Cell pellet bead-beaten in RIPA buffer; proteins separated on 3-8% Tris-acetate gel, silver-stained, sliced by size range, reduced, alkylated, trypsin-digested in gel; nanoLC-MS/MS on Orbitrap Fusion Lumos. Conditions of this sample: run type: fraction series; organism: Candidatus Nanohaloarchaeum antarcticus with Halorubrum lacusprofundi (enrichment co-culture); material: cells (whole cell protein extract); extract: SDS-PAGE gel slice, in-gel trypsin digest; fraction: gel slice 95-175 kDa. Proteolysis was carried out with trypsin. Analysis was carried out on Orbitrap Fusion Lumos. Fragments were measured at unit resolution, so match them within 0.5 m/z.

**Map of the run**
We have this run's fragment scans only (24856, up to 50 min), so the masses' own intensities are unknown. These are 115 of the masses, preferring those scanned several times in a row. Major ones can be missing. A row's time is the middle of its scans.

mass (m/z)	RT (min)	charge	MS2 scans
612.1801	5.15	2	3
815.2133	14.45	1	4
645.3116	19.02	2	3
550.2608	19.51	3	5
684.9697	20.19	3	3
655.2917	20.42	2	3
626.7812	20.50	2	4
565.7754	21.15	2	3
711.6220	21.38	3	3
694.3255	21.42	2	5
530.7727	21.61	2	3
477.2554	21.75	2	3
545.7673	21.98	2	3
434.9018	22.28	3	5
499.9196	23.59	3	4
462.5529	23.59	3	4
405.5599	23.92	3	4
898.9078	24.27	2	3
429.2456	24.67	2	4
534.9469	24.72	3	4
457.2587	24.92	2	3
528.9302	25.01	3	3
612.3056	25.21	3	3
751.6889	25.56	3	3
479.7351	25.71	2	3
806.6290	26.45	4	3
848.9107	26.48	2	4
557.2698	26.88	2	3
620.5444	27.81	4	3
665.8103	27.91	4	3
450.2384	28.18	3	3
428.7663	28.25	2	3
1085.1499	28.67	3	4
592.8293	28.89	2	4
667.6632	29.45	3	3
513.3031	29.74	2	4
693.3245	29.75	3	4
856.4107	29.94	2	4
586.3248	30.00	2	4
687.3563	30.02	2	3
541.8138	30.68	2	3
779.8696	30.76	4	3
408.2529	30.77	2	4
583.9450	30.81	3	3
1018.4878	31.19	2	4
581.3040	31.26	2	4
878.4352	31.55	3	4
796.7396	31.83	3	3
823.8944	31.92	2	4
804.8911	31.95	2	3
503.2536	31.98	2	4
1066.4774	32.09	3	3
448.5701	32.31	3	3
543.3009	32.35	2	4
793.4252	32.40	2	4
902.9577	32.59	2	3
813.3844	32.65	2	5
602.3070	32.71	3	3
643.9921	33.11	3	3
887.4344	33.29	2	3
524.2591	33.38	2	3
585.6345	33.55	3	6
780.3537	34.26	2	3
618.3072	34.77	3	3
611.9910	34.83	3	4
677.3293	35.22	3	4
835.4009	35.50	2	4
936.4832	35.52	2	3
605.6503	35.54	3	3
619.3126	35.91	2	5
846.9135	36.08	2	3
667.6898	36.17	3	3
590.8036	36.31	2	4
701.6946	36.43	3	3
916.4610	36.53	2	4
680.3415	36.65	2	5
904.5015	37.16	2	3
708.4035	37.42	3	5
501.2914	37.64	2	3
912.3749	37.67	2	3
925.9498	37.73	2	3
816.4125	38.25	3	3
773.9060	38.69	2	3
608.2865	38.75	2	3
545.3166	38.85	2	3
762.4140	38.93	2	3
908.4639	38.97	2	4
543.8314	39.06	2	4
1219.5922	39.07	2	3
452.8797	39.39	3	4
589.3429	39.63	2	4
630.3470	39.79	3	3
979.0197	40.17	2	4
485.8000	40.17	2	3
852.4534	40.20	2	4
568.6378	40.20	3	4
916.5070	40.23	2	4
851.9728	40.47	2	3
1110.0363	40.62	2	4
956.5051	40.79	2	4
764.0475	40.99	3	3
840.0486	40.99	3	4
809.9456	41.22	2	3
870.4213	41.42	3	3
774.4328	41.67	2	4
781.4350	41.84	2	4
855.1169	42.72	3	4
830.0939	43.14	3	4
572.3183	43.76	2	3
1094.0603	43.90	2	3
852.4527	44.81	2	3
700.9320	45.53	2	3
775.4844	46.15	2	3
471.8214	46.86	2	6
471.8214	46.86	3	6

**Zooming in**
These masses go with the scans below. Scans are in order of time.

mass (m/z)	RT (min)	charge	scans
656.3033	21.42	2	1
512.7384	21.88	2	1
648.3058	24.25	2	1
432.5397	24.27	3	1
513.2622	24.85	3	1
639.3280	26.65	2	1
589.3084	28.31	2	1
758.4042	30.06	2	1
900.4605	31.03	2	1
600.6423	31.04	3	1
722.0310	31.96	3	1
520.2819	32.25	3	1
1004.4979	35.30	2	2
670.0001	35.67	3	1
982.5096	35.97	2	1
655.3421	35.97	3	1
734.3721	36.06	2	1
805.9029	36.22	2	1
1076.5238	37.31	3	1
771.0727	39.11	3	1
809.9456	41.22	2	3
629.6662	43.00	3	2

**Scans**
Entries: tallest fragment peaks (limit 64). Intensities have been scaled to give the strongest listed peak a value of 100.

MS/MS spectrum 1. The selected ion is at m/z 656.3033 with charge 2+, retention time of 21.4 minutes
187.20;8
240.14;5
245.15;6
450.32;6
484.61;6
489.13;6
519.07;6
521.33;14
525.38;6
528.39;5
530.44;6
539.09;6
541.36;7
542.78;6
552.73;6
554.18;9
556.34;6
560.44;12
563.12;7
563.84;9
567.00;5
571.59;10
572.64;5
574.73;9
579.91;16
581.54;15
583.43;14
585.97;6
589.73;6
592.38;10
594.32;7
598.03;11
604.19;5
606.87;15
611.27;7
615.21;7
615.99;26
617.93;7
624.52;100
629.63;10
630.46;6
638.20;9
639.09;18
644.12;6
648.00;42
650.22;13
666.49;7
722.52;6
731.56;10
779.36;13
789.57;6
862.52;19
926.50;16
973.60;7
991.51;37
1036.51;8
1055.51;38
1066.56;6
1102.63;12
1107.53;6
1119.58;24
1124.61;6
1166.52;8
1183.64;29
Interpreted peaks:
y3 +FQR: 450.32
y4 +A: 521.33
y5 +E: 650.22
y6 +E: 779.36
y7 +M(+15.99): 926.50
y8 +E: 1055.51
y8++: 528.39
y9 +Q: 1183.64
y9++: 592.38
b7: 862.52
y9-NH3: 1166.52
y9-H2O++: 583.43
b2-NH3: 240.14
b8-H2O: 991.51
b9-H2O: 1119.58
Proposed sequence: KQEM(+15.99)EEAFQR
Confidence: 99%
Other candidates: none in contention

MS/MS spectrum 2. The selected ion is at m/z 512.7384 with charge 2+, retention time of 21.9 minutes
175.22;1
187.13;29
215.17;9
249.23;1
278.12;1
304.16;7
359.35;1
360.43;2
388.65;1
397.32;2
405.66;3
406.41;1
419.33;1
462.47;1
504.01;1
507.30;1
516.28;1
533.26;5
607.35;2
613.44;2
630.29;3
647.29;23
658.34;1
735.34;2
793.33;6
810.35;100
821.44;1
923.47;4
Interpreted peaks:
y2 +ER: 304.16
y4 +ND: 533.26
y5 +N: 647.29
y6 +Y: 810.35
y6++: 405.66
y7 +L: 923.47
b2 +TL: 215.17
y5-NH3: 630.29
y6-NH3: 793.33
a2: 187.13
Proposed sequence: TLYNNDER
Confidence: 99%
Other candidates: none in contention

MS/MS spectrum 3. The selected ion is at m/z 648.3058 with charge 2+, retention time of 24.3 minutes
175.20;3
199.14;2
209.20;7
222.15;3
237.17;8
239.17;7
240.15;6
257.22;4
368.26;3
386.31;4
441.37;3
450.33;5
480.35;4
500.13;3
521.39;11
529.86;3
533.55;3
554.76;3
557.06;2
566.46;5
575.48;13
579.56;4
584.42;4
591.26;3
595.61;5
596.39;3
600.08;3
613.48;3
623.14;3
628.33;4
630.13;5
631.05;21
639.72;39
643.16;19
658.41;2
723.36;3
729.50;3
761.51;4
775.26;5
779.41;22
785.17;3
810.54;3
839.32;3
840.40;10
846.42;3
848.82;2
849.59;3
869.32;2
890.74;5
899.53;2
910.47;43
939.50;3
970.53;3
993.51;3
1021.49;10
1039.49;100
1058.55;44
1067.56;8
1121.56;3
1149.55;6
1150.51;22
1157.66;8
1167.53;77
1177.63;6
Against scan 1, the neutral mass is about 16.00 Da lighter. The peaks in common include scan 1's y3, y4 and y6. Moved by the same mass, divided by the ion's charge: scan 1's b7 to 846.42, y7 to 910.47, y8 to 1039.49, y9 to 1167.53, y9++ to 584.42.
Interpreted peaks:
y1 +R: 175.20
y3 +FQ: 450.33
y4 +A: 521.39
y6 +EE: 779.41
y7 +M: 910.47
y8 +E: 1039.49
y9 +Q: 1167.53
y9++: 584.42
b2 +KQ: 257.22
b3 +E: 386.31
b7: 846.42
b8 +F: 993.51
b9 +Q: 1121.56
y8-H2O: 1021.49
y9-H2O: 1149.55
y9-NH3: 1150.51
y9-H2O++: 575.48
b2-H2O: 239.17
b3-H2O: 368.26
b5-H2O: 628.33
parent-H2O++: 639.72
Proposed sequence: KQEMEEAFQR
Confidence: 99%
Other candidates: none in contention

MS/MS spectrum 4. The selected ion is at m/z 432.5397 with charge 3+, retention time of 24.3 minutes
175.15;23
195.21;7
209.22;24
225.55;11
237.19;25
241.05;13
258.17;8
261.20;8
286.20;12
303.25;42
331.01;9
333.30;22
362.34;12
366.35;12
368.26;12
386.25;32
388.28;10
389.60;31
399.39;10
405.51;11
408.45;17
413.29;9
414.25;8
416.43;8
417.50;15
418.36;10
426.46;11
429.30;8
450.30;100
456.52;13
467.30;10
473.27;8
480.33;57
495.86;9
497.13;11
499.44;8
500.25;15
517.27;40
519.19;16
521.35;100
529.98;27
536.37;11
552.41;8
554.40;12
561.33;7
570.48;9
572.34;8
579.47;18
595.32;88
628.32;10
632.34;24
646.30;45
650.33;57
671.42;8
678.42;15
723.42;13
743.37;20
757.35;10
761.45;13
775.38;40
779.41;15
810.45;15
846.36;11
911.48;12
The same neutral mass as scan 3, at another charge and at about the same time. The peaks in common include that scan's b3, b7, y1, y3, y4 and y6.
Interpreted peaks:
y1 +R: 175.15
y2 +Q: 303.25
y3 +F: 450.30
y4 +A: 521.35
y4++: 261.20
y5 +E: 650.33
y6 +E: 779.41
b3 +KQE: 386.25
b4 +M: 517.27
b5 +E: 646.30
b6 +E: 775.38
b6++: 388.28
b7 +A: 846.36
b9++ +FQ: 561.33
y2-NH3: 286.20
b3-H2O: 368.26
b4-NH3: 500.25
b5-H2O: 628.32
b6-H2O: 757.35
b9-H2O++: 552.41
Proposed sequence: KQEMEEAFQR
Confidence: 99%
Other candidates: none in contention

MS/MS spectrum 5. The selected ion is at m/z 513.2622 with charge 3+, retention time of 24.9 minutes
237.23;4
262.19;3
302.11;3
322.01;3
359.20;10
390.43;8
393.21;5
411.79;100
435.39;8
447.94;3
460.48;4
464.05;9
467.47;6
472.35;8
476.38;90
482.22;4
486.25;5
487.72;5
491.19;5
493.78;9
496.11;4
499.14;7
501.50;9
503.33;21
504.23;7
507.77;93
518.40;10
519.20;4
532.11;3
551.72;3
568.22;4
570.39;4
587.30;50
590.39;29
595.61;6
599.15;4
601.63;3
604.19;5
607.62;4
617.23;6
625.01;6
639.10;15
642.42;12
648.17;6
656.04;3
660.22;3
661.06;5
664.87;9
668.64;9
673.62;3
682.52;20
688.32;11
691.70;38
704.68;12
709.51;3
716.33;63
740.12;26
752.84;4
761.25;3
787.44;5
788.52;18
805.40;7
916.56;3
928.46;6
Interpreted peaks:
y2 +SR: 262.19
y4 +LQ: 503.33
y6++ +YR: 411.79
y7++ +E: 476.38
y9++ +LD: 590.39
y11++ +SD: 691.70
b3 +RSD: 359.20
b4 +L: 472.35
b5 +D: 587.30
b6 +E: 716.33
b8++ +YR: 518.40
y4-NH3: 486.25
y5-NH3: 642.42
b10++ or y10-H2O++: 639.10
b11++ or y11-H2O++: 682.52
y4 M+1: 504.23
Proposed sequence: RSDLDEYRLQSR
Confidence: 99%
Other candidates: none in contention

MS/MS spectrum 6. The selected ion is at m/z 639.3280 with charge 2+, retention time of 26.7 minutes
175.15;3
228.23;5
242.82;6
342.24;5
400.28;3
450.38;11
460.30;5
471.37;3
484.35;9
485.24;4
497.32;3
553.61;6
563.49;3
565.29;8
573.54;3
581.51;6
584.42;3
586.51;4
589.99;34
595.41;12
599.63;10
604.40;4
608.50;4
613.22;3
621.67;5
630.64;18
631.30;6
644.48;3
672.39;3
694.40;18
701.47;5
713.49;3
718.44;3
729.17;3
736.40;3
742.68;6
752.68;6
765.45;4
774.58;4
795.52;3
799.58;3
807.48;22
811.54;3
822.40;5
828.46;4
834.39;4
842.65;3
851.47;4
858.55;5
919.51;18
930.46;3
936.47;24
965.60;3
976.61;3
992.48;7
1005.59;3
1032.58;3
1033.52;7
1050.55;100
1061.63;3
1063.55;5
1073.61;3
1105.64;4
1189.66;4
Interpreted peaks:
y1 +R: 175.15
y4 +AGF: 450.38
y5 +D: 565.29
y6 +E: 694.40
y7 +L: 807.48
y8 +E: 936.47
y9 +N: 1050.55
y10++ +K: 589.99
b2 +VK: 228.23
b3 +N: 342.24
b4 +E: 471.37
b5 +L: 584.42
b6 +E: 713.49
b7 +D: 828.46
y8-NH3: 919.51
y9-H2O: 1032.58
y9-NH3: 1033.52
parent-H2O++: 630.64
Proposed sequence: VKNELEDAGFR
Confidence: 99%
Other candidates: none in contention

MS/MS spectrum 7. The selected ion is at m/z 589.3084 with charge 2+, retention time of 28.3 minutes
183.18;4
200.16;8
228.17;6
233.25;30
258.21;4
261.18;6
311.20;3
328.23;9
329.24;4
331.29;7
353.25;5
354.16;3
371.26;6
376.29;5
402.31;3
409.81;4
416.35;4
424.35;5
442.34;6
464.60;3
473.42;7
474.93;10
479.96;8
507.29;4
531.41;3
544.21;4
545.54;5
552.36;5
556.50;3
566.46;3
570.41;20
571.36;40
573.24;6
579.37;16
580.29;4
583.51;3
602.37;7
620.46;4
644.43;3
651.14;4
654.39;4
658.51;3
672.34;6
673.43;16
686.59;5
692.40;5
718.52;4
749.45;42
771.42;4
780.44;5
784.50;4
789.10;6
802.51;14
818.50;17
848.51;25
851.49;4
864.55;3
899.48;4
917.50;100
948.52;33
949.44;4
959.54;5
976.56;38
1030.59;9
Interpreted peaks:
y4: 402.31
y5 +A: 473.42
y6 +E: 602.37
y7 +A: 673.43
y8 +E: 802.51
y9 +D: 917.50
y10 +I: 1030.59
b2 +FI: 261.18
b3 +D: 376.29
y2-H2O: 228.17
y8-H2O: 784.50
y9-H2O: 899.48
a2: 233.25
y3-NH3 or y7-H2O++: 328.23
Proposed sequence: FIDEAEAGVVK
Confidence: 99%
Other candidates: none in contention

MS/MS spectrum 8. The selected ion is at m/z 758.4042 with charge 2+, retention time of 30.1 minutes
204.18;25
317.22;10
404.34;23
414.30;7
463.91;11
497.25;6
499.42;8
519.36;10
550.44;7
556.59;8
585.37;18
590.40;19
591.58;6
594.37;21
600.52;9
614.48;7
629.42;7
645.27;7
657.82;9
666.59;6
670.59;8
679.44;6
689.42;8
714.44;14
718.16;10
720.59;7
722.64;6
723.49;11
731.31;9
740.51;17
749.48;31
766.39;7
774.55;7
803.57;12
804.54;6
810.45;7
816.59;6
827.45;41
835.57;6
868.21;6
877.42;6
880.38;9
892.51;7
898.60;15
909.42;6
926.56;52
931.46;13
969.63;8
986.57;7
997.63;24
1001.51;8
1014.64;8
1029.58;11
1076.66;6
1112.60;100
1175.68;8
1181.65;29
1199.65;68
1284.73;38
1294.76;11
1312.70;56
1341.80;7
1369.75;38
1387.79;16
Interpreted peaks:
y2 +GK: 204.18
y3 +L: 317.22
y4 +S: 404.34
y5 +D: 519.36
y6 +A: 590.40
y7 +V: 689.42
y9 +EL: 931.46
y11 +ED: 1175.68
y12++ +R: 666.59
b5: 585.37
b6 +E: 714.44
b7 +L: 827.45
b7++: 414.30
b8 +V: 926.56
b8++: 463.91
b9 +A: 997.63
b9++: 499.42
b10 +D: 1112.60
b11 +S: 1199.65
b11++: 600.52
b12 +L: 1312.70
b13 +G: 1369.75
y10-NH3: 1029.58
b7-NH3: 810.45
b11-H2O: 1181.65
b12-H2O: 1294.76
a8: 898.60
a9: 969.63
a12: 1284.73
a13: 1341.80
parent-H2O++: 749.48
y6 M+1: 591.58
Proposed sequence: AIREDELVADSLGK
Confidence: 99%
Other candidates: none in contention

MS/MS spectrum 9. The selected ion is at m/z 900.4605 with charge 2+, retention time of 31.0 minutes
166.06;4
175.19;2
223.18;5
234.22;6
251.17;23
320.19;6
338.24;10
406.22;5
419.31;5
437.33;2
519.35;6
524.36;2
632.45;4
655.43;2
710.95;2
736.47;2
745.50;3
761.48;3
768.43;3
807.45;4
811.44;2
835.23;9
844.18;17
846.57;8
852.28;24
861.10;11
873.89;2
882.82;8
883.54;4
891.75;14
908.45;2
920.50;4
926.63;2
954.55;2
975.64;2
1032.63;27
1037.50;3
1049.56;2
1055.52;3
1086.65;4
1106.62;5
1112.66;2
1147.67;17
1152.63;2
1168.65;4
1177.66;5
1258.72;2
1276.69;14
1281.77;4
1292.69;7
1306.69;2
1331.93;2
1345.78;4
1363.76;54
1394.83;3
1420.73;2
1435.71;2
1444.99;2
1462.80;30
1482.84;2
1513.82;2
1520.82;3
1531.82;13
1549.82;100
Interpreted peaks:
y1 +R: 175.19
y4 +GSS: 406.22
y5 +L: 519.35
y6 +L: 632.45
y7 +L: 745.50
y8 +T: 846.57
y9 +E: 975.64
y10 +G: 1032.63
y11 +D: 1147.67
y12 +E: 1276.69
y13 +S: 1363.76
y14 +V: 1462.80
y15 +S: 1549.82
y16++ +H: 844.18
b2 +LH: 251.17
b3 +S: 338.24
b4 +V: 437.33
b5 +S: 524.36
b7 +ED: 768.43
b9 +GE: 954.55
b10 +T: 1055.52
b11 +L: 1168.65
b12 +L: 1281.77
b13 +L: 1394.83
y12-H2O: 1258.72
y13-H2O: 1345.78
y15-H2O: 1531.82
y16-H2O++: 835.23
b2-NH3: 234.22
b3-H2O: 320.19
b4-H2O: 419.31
b8-H2O: 807.45
b10-H2O: 1037.50
b15-H2O: 1520.82
a2: 223.18
parent-H2O++: 891.75
Proposed sequence: LHSVSEDGETLLLGSSR
Confidence: 99%
Other candidates: none in contention

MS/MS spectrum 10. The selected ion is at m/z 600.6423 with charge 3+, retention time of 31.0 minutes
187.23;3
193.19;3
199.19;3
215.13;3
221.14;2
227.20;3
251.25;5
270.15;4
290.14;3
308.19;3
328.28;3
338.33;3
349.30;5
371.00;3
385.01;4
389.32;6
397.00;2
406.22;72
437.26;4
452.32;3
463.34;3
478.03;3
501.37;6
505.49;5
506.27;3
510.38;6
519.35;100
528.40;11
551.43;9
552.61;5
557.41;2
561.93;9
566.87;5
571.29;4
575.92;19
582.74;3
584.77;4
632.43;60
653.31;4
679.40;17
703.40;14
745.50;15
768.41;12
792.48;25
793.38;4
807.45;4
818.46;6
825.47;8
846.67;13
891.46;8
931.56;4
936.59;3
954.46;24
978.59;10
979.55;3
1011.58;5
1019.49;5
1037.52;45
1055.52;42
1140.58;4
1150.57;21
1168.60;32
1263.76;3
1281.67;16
Same neutral mass as scan 9, in a different charge state and at about the same time. Recurring here: that scan's b10, b11, b12, y4, y5, y6, y7 and y8.
Interpreted peaks:
y3 +SSR: 349.30
y4 +G: 406.22
y5 +L: 519.35
y6 +L: 632.43
y7 +L: 745.50
y8 +T: 846.67
b2 +LH: 251.25
b3 +S: 338.33
b4 +V: 437.26
b6 +SE: 653.31
b7 +D: 768.41
b8 +G: 825.47
b9 +E: 954.46
b10 +T: 1055.52
b10++: 528.40
b11 +L: 1168.60
b11++: 584.77
b12 +L: 1281.67
y4-NH3: 389.32
y5-H2O: 501.37
b8-H2O: 807.45
b10-H2O: 1037.52
b11-H2O: 1150.57
b11-H2O++: 575.92
b12-H2O: 1263.76
Proposed sequence: LHSVSEDGETLLLGSSR
Confidence: 99%
Other candidates: none in contention

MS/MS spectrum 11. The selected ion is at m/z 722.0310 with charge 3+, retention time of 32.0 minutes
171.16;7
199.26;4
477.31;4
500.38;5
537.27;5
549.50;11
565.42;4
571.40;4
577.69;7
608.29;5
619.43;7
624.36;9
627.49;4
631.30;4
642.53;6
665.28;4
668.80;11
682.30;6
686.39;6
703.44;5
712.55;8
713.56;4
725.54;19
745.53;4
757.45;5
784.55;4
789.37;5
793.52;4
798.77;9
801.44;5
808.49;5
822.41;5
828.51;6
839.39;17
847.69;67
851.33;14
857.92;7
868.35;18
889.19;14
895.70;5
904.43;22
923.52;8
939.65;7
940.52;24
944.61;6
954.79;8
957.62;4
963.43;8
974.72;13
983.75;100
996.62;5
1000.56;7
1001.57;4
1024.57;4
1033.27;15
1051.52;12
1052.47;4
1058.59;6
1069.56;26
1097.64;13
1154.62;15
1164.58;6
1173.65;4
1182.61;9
Interpreted peaks:
y11++: 619.43
y12++ +V: 668.80
y13++ +I: 725.54
y14++ +F: 798.77
y15++ +P: 847.69
y16++ +N: 904.43
y17++ +T: 954.79
y18++ +G: 983.75
y19++ +V: 1033.27
b2 +VV: 199.26
b8: 828.51
y18-H2O++: 974.72
b12-H2O: 1182.61
a2: 171.16
Proposed sequence: VVGTNPFIVGSEGEEGNRFR
Confidence: 90%
Other candidates: none in contention

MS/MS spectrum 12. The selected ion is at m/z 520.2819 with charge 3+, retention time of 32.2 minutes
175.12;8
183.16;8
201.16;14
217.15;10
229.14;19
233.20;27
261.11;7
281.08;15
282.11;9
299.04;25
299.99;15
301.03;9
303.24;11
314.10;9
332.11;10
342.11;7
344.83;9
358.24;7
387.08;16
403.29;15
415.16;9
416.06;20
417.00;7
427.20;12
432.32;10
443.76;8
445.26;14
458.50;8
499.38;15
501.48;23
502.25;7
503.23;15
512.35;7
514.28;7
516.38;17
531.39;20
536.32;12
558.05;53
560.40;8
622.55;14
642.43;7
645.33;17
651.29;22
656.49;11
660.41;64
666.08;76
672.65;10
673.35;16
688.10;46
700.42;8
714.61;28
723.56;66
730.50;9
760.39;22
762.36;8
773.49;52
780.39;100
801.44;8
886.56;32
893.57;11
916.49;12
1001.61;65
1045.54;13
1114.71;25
Interpreted peaks:
y1 +R: 175.12
y2 +K: 303.24
y3 +E: 432.32
y4 +V: 531.39
y5 +E: 660.41
y6 +I: 773.49
y7 +L: 886.56
y7++: 443.76
y8 +D: 1001.61
y8++: 501.48
y9 +I: 1114.71
y9++: 558.05
y10++ +E: 622.55
y11++ +S: 666.08
y12++ +D: 723.56
b2 +LD: 229.14
b4 +SE: 445.26
b6 +ID: 673.35
y5-H2O: 642.43
b4-H2O: 427.20
a2: 201.16
Proposed sequence: LDSEIDLIEVEKR
Confidence: 99%
Other candidates: none in contention

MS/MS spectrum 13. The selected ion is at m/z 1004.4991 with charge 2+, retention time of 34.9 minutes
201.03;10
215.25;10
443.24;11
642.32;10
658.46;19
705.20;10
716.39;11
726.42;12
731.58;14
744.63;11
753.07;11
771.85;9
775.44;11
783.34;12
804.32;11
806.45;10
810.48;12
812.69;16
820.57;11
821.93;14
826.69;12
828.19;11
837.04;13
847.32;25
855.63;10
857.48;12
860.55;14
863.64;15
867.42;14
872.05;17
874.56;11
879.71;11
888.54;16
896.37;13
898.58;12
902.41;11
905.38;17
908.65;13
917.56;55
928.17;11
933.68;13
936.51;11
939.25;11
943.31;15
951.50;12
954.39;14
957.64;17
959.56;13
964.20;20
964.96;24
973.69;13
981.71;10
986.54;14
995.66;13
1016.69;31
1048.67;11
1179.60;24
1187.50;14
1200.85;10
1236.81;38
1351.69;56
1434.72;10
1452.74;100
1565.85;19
Interpreted peaks:
y6: 658.46
y8 +SD: 860.55
y9 +G: 917.56
y10 +V: 1016.69
y11 +Y: 1179.60
y12 +G: 1236.81
y13 +D: 1351.69
y14 +T: 1452.74
y15 +I: 1565.85
b4: 443.24
y14-H2O: 1434.72
a2: 215.25
parent-H2O++: 995.66
Proposed sequence: EIAEITDGYVGSDLEGIAR
Confidence: 99%
Other candidates: none in contention

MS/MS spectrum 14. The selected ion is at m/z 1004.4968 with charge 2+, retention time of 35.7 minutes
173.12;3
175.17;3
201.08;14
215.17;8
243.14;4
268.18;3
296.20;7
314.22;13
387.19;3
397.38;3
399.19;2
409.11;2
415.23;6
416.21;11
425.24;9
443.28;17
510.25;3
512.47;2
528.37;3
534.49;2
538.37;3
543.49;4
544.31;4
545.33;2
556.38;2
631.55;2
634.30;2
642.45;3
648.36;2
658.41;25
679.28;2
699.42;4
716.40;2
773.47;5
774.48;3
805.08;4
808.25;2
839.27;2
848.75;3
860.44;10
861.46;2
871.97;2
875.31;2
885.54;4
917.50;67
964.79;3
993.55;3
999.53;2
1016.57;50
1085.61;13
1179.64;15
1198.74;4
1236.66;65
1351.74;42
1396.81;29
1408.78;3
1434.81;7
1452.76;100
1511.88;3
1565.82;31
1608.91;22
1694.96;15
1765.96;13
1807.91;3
The same precursor as scan 13. The peaks in common include that scan's y8, y9, y10, y11, y12, y13, y14 and y15.
Interpreted peaks:
y1 +R: 175.17
y4 +GIA: 416.21
y5 +E: 545.33
y6 +L: 658.41
y7 +D: 773.47
y8 +S: 860.44
y9 +G: 917.50
y10 +V: 1016.57
y11 +Y: 1179.64
y12 +G: 1236.66
y13 +D: 1351.74
y14 +T: 1452.76
y15 +I: 1565.82
y16 +E: 1694.96
y17 +A: 1765.96
b2 +EI: 243.14
b3 +A: 314.22
b4 +E: 443.28
b5 +I: 556.38
y4-NH3: 399.19
y10-NH3: 999.53
y14-H2O: 1434.81
b3-H2O: 296.20
b4-H2O: 425.24
b5-H2O: 538.37
a2: 215.17
a4: 415.23
y7 M+1: 774.48
y8 M+1: 861.46
Proposed sequence: EIAEITDGYVGSDLEGIAR
Confidence: 99%
Other candidates: none in contention

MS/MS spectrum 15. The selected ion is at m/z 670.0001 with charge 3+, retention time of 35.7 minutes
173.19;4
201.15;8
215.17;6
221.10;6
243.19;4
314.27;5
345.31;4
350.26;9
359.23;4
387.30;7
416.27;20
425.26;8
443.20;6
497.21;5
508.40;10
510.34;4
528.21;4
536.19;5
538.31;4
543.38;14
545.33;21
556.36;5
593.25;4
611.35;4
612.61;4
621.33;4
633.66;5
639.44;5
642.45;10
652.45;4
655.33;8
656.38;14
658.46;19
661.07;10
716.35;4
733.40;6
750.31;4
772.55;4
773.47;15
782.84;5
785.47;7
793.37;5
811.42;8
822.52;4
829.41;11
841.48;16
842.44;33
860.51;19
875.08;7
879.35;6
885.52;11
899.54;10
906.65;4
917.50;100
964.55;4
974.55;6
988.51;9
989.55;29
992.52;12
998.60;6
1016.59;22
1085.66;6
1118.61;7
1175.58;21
Same neutral mass as scan 14, in a different charge state and at about the same time. Shared peaks include that scan's b4, b5, y4, y5, y6, y7, y8 and y10.
Interpreted peaks:
y3 +IAR: 359.23
y4 +G: 416.27
y5 +E: 545.33
y6 +L: 658.46
y7 +D: 773.47
y8 +S: 860.51
y10 +VG: 1016.59
b2 +EI: 243.19
b3 +A: 314.27
b4 +E: 443.20
b5 +I: 556.36
b7 +TD: 772.55
b8 +G: 829.41
b9 +Y: 992.52
y8-H2O: 842.44
y9-H2O: 899.54
y10-H2O: 998.60
b4-H2O: 425.26
b5-H2O: 538.31
b6-H2O: 639.44
b8-H2O: 811.42
b9-H2O: 974.55
a2: 215.17
y9 or b18++: 917.50
Proposed sequence: EIAEITDGYVGSDLEGIAR
Confidence: 99%
Other candidates: none in contention

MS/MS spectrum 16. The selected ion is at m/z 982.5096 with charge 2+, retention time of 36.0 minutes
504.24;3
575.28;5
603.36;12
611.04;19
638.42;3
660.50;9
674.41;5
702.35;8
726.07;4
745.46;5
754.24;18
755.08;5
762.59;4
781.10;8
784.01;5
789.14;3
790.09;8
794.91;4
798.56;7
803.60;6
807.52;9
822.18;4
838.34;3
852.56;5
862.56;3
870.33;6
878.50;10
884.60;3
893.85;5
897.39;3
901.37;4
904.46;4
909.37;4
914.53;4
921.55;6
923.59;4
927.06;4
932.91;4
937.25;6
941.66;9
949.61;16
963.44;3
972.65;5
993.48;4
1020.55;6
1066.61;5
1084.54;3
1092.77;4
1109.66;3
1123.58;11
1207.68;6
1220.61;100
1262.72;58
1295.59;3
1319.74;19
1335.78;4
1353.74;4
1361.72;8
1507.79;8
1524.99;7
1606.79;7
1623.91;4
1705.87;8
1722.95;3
Interpreted peaks:
y8: 852.56
y10 +TL: 1066.61
y12 +PV: 1262.72
y13 +V: 1361.72
y14 +Y: 1524.99
y17++ +GGE: 884.60
b6: 603.36
b7 +V: 702.35
y14-NH3: 1507.79
y14-H2O++: 754.24
a6: 575.28
a7: 674.41
Proposed sequence: VPGGEYVPVTLAGTVGEYR
Confidence: 90%
Other candidates: none in contention

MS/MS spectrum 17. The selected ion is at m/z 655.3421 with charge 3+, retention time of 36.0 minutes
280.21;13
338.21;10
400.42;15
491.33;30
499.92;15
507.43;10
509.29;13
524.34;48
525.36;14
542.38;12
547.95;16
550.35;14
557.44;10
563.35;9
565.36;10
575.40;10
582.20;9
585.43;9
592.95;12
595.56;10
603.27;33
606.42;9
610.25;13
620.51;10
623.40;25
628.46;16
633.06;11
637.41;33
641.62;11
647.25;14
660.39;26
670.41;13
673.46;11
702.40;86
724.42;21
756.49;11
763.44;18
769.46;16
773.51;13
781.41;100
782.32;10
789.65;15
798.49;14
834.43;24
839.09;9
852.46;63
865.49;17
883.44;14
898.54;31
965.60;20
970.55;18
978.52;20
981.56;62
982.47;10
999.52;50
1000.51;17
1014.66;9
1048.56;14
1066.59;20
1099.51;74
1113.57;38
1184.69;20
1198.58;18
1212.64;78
Same neutral mass as scan 16, in a different charge state and at about the same time. Shared peaks include scan 16's b6, b7, y8 and y10.
Interpreted peaks:
y2 +YR: 338.21
y4 +GE: 524.34
y5 +V: 623.40
y6 +T: 724.42
y7 +G: 781.41
y8 +A: 852.46
y9 +L: 965.60
y10 +T: 1066.59
b6: 603.27
b7 +V: 702.40
b9 +PV: 898.54
b10 +T: 999.52
y8-H2O: 834.43
b10-H2O: 981.56
b10-H2O++: 491.33
b11-H2O++: 547.95
y4 M+1: 525.36
y7 M+1: 782.32
b10-H2O M+1: 982.47
b10 M+1: 1000.51
Proposed sequence: VPGGEYVPVTLAGTVGEYR
Confidence: 99%
Other candidates: none in contention

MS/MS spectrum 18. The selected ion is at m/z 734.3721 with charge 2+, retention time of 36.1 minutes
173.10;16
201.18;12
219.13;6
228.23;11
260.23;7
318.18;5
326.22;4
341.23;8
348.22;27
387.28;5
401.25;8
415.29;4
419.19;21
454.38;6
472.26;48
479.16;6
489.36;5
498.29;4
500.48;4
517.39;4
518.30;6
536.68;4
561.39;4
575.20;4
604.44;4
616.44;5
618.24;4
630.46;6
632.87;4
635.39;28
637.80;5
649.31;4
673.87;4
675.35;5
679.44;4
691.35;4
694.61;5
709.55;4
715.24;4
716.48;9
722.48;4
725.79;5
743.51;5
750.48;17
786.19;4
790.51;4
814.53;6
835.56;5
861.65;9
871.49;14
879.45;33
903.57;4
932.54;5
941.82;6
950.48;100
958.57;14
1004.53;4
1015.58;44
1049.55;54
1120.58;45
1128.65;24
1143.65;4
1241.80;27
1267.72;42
Interpreted peaks:
y2 +LK: 260.23
y4 +PD: 472.26
y5 +Y: 635.39
y6 +D: 750.48
y7 +E: 879.45
y8 +A: 950.48
y9 +V: 1049.55
y10 +A: 1120.58
y11 +F: 1267.72
b2 +SL: 201.18
b3 +F: 348.22
b4 +A: 419.19
b5 +V: 518.30
y4-H2O: 454.38
y8-H2O: 932.54
b4-H2O: 401.25
a2: 173.10
Proposed sequence: SLFAVAEDYPDLK
Confidence: 99%
Other candidates: none in contention

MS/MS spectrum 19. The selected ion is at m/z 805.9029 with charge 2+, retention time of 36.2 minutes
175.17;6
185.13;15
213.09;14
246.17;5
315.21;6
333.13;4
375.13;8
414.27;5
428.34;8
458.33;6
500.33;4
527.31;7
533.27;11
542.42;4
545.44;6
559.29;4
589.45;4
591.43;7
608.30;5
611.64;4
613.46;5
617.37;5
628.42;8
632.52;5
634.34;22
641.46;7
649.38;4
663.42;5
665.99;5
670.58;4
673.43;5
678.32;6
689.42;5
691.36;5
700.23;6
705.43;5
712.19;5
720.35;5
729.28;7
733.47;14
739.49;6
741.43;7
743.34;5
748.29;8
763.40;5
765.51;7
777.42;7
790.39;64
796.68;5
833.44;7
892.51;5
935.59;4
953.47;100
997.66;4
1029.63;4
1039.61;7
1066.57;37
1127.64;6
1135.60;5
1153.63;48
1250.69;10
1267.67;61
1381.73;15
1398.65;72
Interpreted peaks:
y1 +R: 175.17
y4 +GWD: 533.27
y5 +T: 634.34
y6 +V: 733.47
y7 +G: 790.39
y8 +Y: 953.47
y9 +L: 1066.57
y10 +S: 1153.63
y11 +N: 1267.67
y12 +M: 1398.65
b2 +VI: 213.09
b5 +MNS: 545.44
y5-NH3: 617.37
y11-NH3: 1250.69
y12-NH3: 1381.73
b5-H2O: 527.31
b6-NH3: 641.46
a2: 185.13
Proposed sequence: VIMNSLYGVTGWDR
Confidence: 99%
Other candidates: none in contention

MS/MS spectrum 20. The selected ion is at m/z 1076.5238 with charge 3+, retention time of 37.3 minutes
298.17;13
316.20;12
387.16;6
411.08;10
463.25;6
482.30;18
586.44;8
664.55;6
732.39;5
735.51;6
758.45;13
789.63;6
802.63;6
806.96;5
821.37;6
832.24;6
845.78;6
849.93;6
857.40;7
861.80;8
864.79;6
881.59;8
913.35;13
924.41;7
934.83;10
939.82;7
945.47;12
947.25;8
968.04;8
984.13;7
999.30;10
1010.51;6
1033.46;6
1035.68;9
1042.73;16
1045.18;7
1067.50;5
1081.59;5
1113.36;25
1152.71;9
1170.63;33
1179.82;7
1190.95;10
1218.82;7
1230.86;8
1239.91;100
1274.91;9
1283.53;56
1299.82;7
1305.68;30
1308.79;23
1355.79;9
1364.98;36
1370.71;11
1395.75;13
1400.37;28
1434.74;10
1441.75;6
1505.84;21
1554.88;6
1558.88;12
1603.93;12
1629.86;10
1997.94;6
Interpreted peaks:
y4: 482.30
y6 +FE: 758.45
y7 +V: 857.40
y10 +PES: 1170.63
y11 +E: 1299.82
y12 +A: 1370.71
y13 +A: 1441.75
y14 +I: 1554.88
y16++ +RD: 913.35
y20++: 1113.36
y22++ +GV: 1190.95
y23++ +P: 1239.91
y24++ +S: 1283.53
y25++ +Y: 1364.98
y26++ +A: 1400.37
b3 +DLS: 316.20
b15: 1558.88
b28++: 1505.84
y10-H2O: 1152.71
y23-H2O++: 1230.86
y25-H2O++: 1355.79
b3-H2O: 298.17
b7-H2O: 732.39
Proposed sequence: DLSLAYSPGVAAPC(+57.02)RDIAAEPESVFEYTAK
Confidence: 99%
Other candidates: none in contention

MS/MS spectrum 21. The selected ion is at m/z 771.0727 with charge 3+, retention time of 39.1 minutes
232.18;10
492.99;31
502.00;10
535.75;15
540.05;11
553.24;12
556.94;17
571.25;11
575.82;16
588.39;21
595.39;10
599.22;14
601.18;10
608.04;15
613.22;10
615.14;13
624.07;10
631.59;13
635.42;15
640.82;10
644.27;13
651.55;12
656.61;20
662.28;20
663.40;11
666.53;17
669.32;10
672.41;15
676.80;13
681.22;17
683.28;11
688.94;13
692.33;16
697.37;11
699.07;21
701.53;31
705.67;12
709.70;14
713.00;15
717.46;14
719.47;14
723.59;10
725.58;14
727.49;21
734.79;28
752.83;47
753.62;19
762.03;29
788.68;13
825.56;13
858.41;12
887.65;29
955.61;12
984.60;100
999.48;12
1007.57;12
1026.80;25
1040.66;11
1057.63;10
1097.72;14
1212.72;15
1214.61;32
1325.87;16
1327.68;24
Interpreted peaks:
y5: 588.39
y6 +I: 701.53
y7 +W: 887.65
y8 +P: 984.60
y8++: 492.99
y9 +I: 1097.72
y10 +D: 1212.72
y11 +I: 1325.87
y12++ +K: 727.49
y14++ +PV: 825.56
y17++ +NQC(+57.02): 1026.80
b5: 662.28
b7 +PV: 858.41
b10 +KID: 1214.61
b10++: 608.04
b11 +I: 1327.68
b12++ +P: 713.00
b5-H2O: 644.27
a2: 232.18
Proposed sequence: C(+57.02)VNQC(+57.02)PVKIDIPWINTVVR
Confidence: 99%
Other candidates: none in contention

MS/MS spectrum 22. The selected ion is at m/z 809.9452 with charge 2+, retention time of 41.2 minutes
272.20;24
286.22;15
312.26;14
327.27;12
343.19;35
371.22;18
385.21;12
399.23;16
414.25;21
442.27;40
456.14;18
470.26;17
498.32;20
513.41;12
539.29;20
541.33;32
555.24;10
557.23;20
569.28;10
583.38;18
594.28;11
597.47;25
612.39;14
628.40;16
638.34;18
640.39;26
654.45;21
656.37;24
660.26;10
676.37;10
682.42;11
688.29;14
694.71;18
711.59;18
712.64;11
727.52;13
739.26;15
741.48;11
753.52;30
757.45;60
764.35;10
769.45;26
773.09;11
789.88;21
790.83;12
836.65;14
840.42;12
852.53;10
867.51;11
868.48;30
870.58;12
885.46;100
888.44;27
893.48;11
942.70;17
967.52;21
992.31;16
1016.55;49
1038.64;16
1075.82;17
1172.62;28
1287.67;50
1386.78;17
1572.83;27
Interpreted peaks: none
Proposed sequence: none found

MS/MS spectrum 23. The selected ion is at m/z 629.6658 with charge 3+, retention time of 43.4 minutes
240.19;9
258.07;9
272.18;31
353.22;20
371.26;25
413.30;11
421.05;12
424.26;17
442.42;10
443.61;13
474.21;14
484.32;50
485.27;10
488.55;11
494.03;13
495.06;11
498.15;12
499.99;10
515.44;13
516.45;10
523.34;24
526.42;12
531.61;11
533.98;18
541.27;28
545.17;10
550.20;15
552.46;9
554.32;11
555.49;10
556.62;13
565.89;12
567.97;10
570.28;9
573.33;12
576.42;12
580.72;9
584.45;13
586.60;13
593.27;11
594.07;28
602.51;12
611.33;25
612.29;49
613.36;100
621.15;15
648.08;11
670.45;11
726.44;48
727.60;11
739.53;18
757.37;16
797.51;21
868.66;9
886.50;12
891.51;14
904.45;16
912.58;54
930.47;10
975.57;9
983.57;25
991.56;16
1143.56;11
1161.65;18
Interpreted peaks:
y2 +PR: 272.18
y3 +V: 371.26
y4 +L: 484.32
y5 +E: 613.36
y6 +L: 726.44
y7 +A: 797.51
y8 +D: 912.58
y9 +A: 983.57
b2 +EQ: 258.07
b5 +LAV: 541.27
b6 +E: 670.45
b8 +AY: 904.45
b9 +A: 975.57
b4-H2O: 424.26
b5-H2O: 523.34
b11-H2O: 1143.56
b3-H2O or y3-H2O: 353.22
y4 M+1: 485.27
y6 M+1: 727.60
Proposed sequence: EQLAVEAYADALELVPR
Confidence: 99%
Other candidates: none in contention

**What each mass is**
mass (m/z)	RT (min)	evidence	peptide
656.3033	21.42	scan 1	KQEM(+15.99)EEAFQR
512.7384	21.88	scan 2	TLYNNDER
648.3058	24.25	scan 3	KQEMEEAFQR
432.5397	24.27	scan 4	KQEMEEAFQR
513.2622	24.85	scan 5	RSDLDEYRLQSR
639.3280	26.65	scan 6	VKNELEDAGFR
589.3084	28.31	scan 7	FIDEAEAGVVK
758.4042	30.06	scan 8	AIREDELVADSLGK
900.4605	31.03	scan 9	LHSVSEDGETLLLGSSR
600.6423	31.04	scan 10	LHSVSEDGETLLLGSSR
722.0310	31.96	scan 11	VVGTNPFIVGSEGEEGNRFR
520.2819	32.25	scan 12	LDSEIDLIEVEKR
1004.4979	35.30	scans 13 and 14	EIAEITDGYVGSDLEGIAR
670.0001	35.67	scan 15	EIAEITDGYVGSDLEGIAR
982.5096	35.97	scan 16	VPGGEYVPVTLAGTVGEYR
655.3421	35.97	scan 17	VPGGEYVPVTLAGTVGEYR
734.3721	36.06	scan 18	SLFAVAEDYPDLK
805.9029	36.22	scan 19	VIMNSLYGVTGWDR
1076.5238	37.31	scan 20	DLSLAYSPGVAAPC(+57.02)RDIAAEPESVFEYTAK
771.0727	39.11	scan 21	C(+57.02)VNQC(+57.02)PVKIDIPWINTVVR
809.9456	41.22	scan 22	unknown
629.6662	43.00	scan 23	EQLAVEAYADALELVPR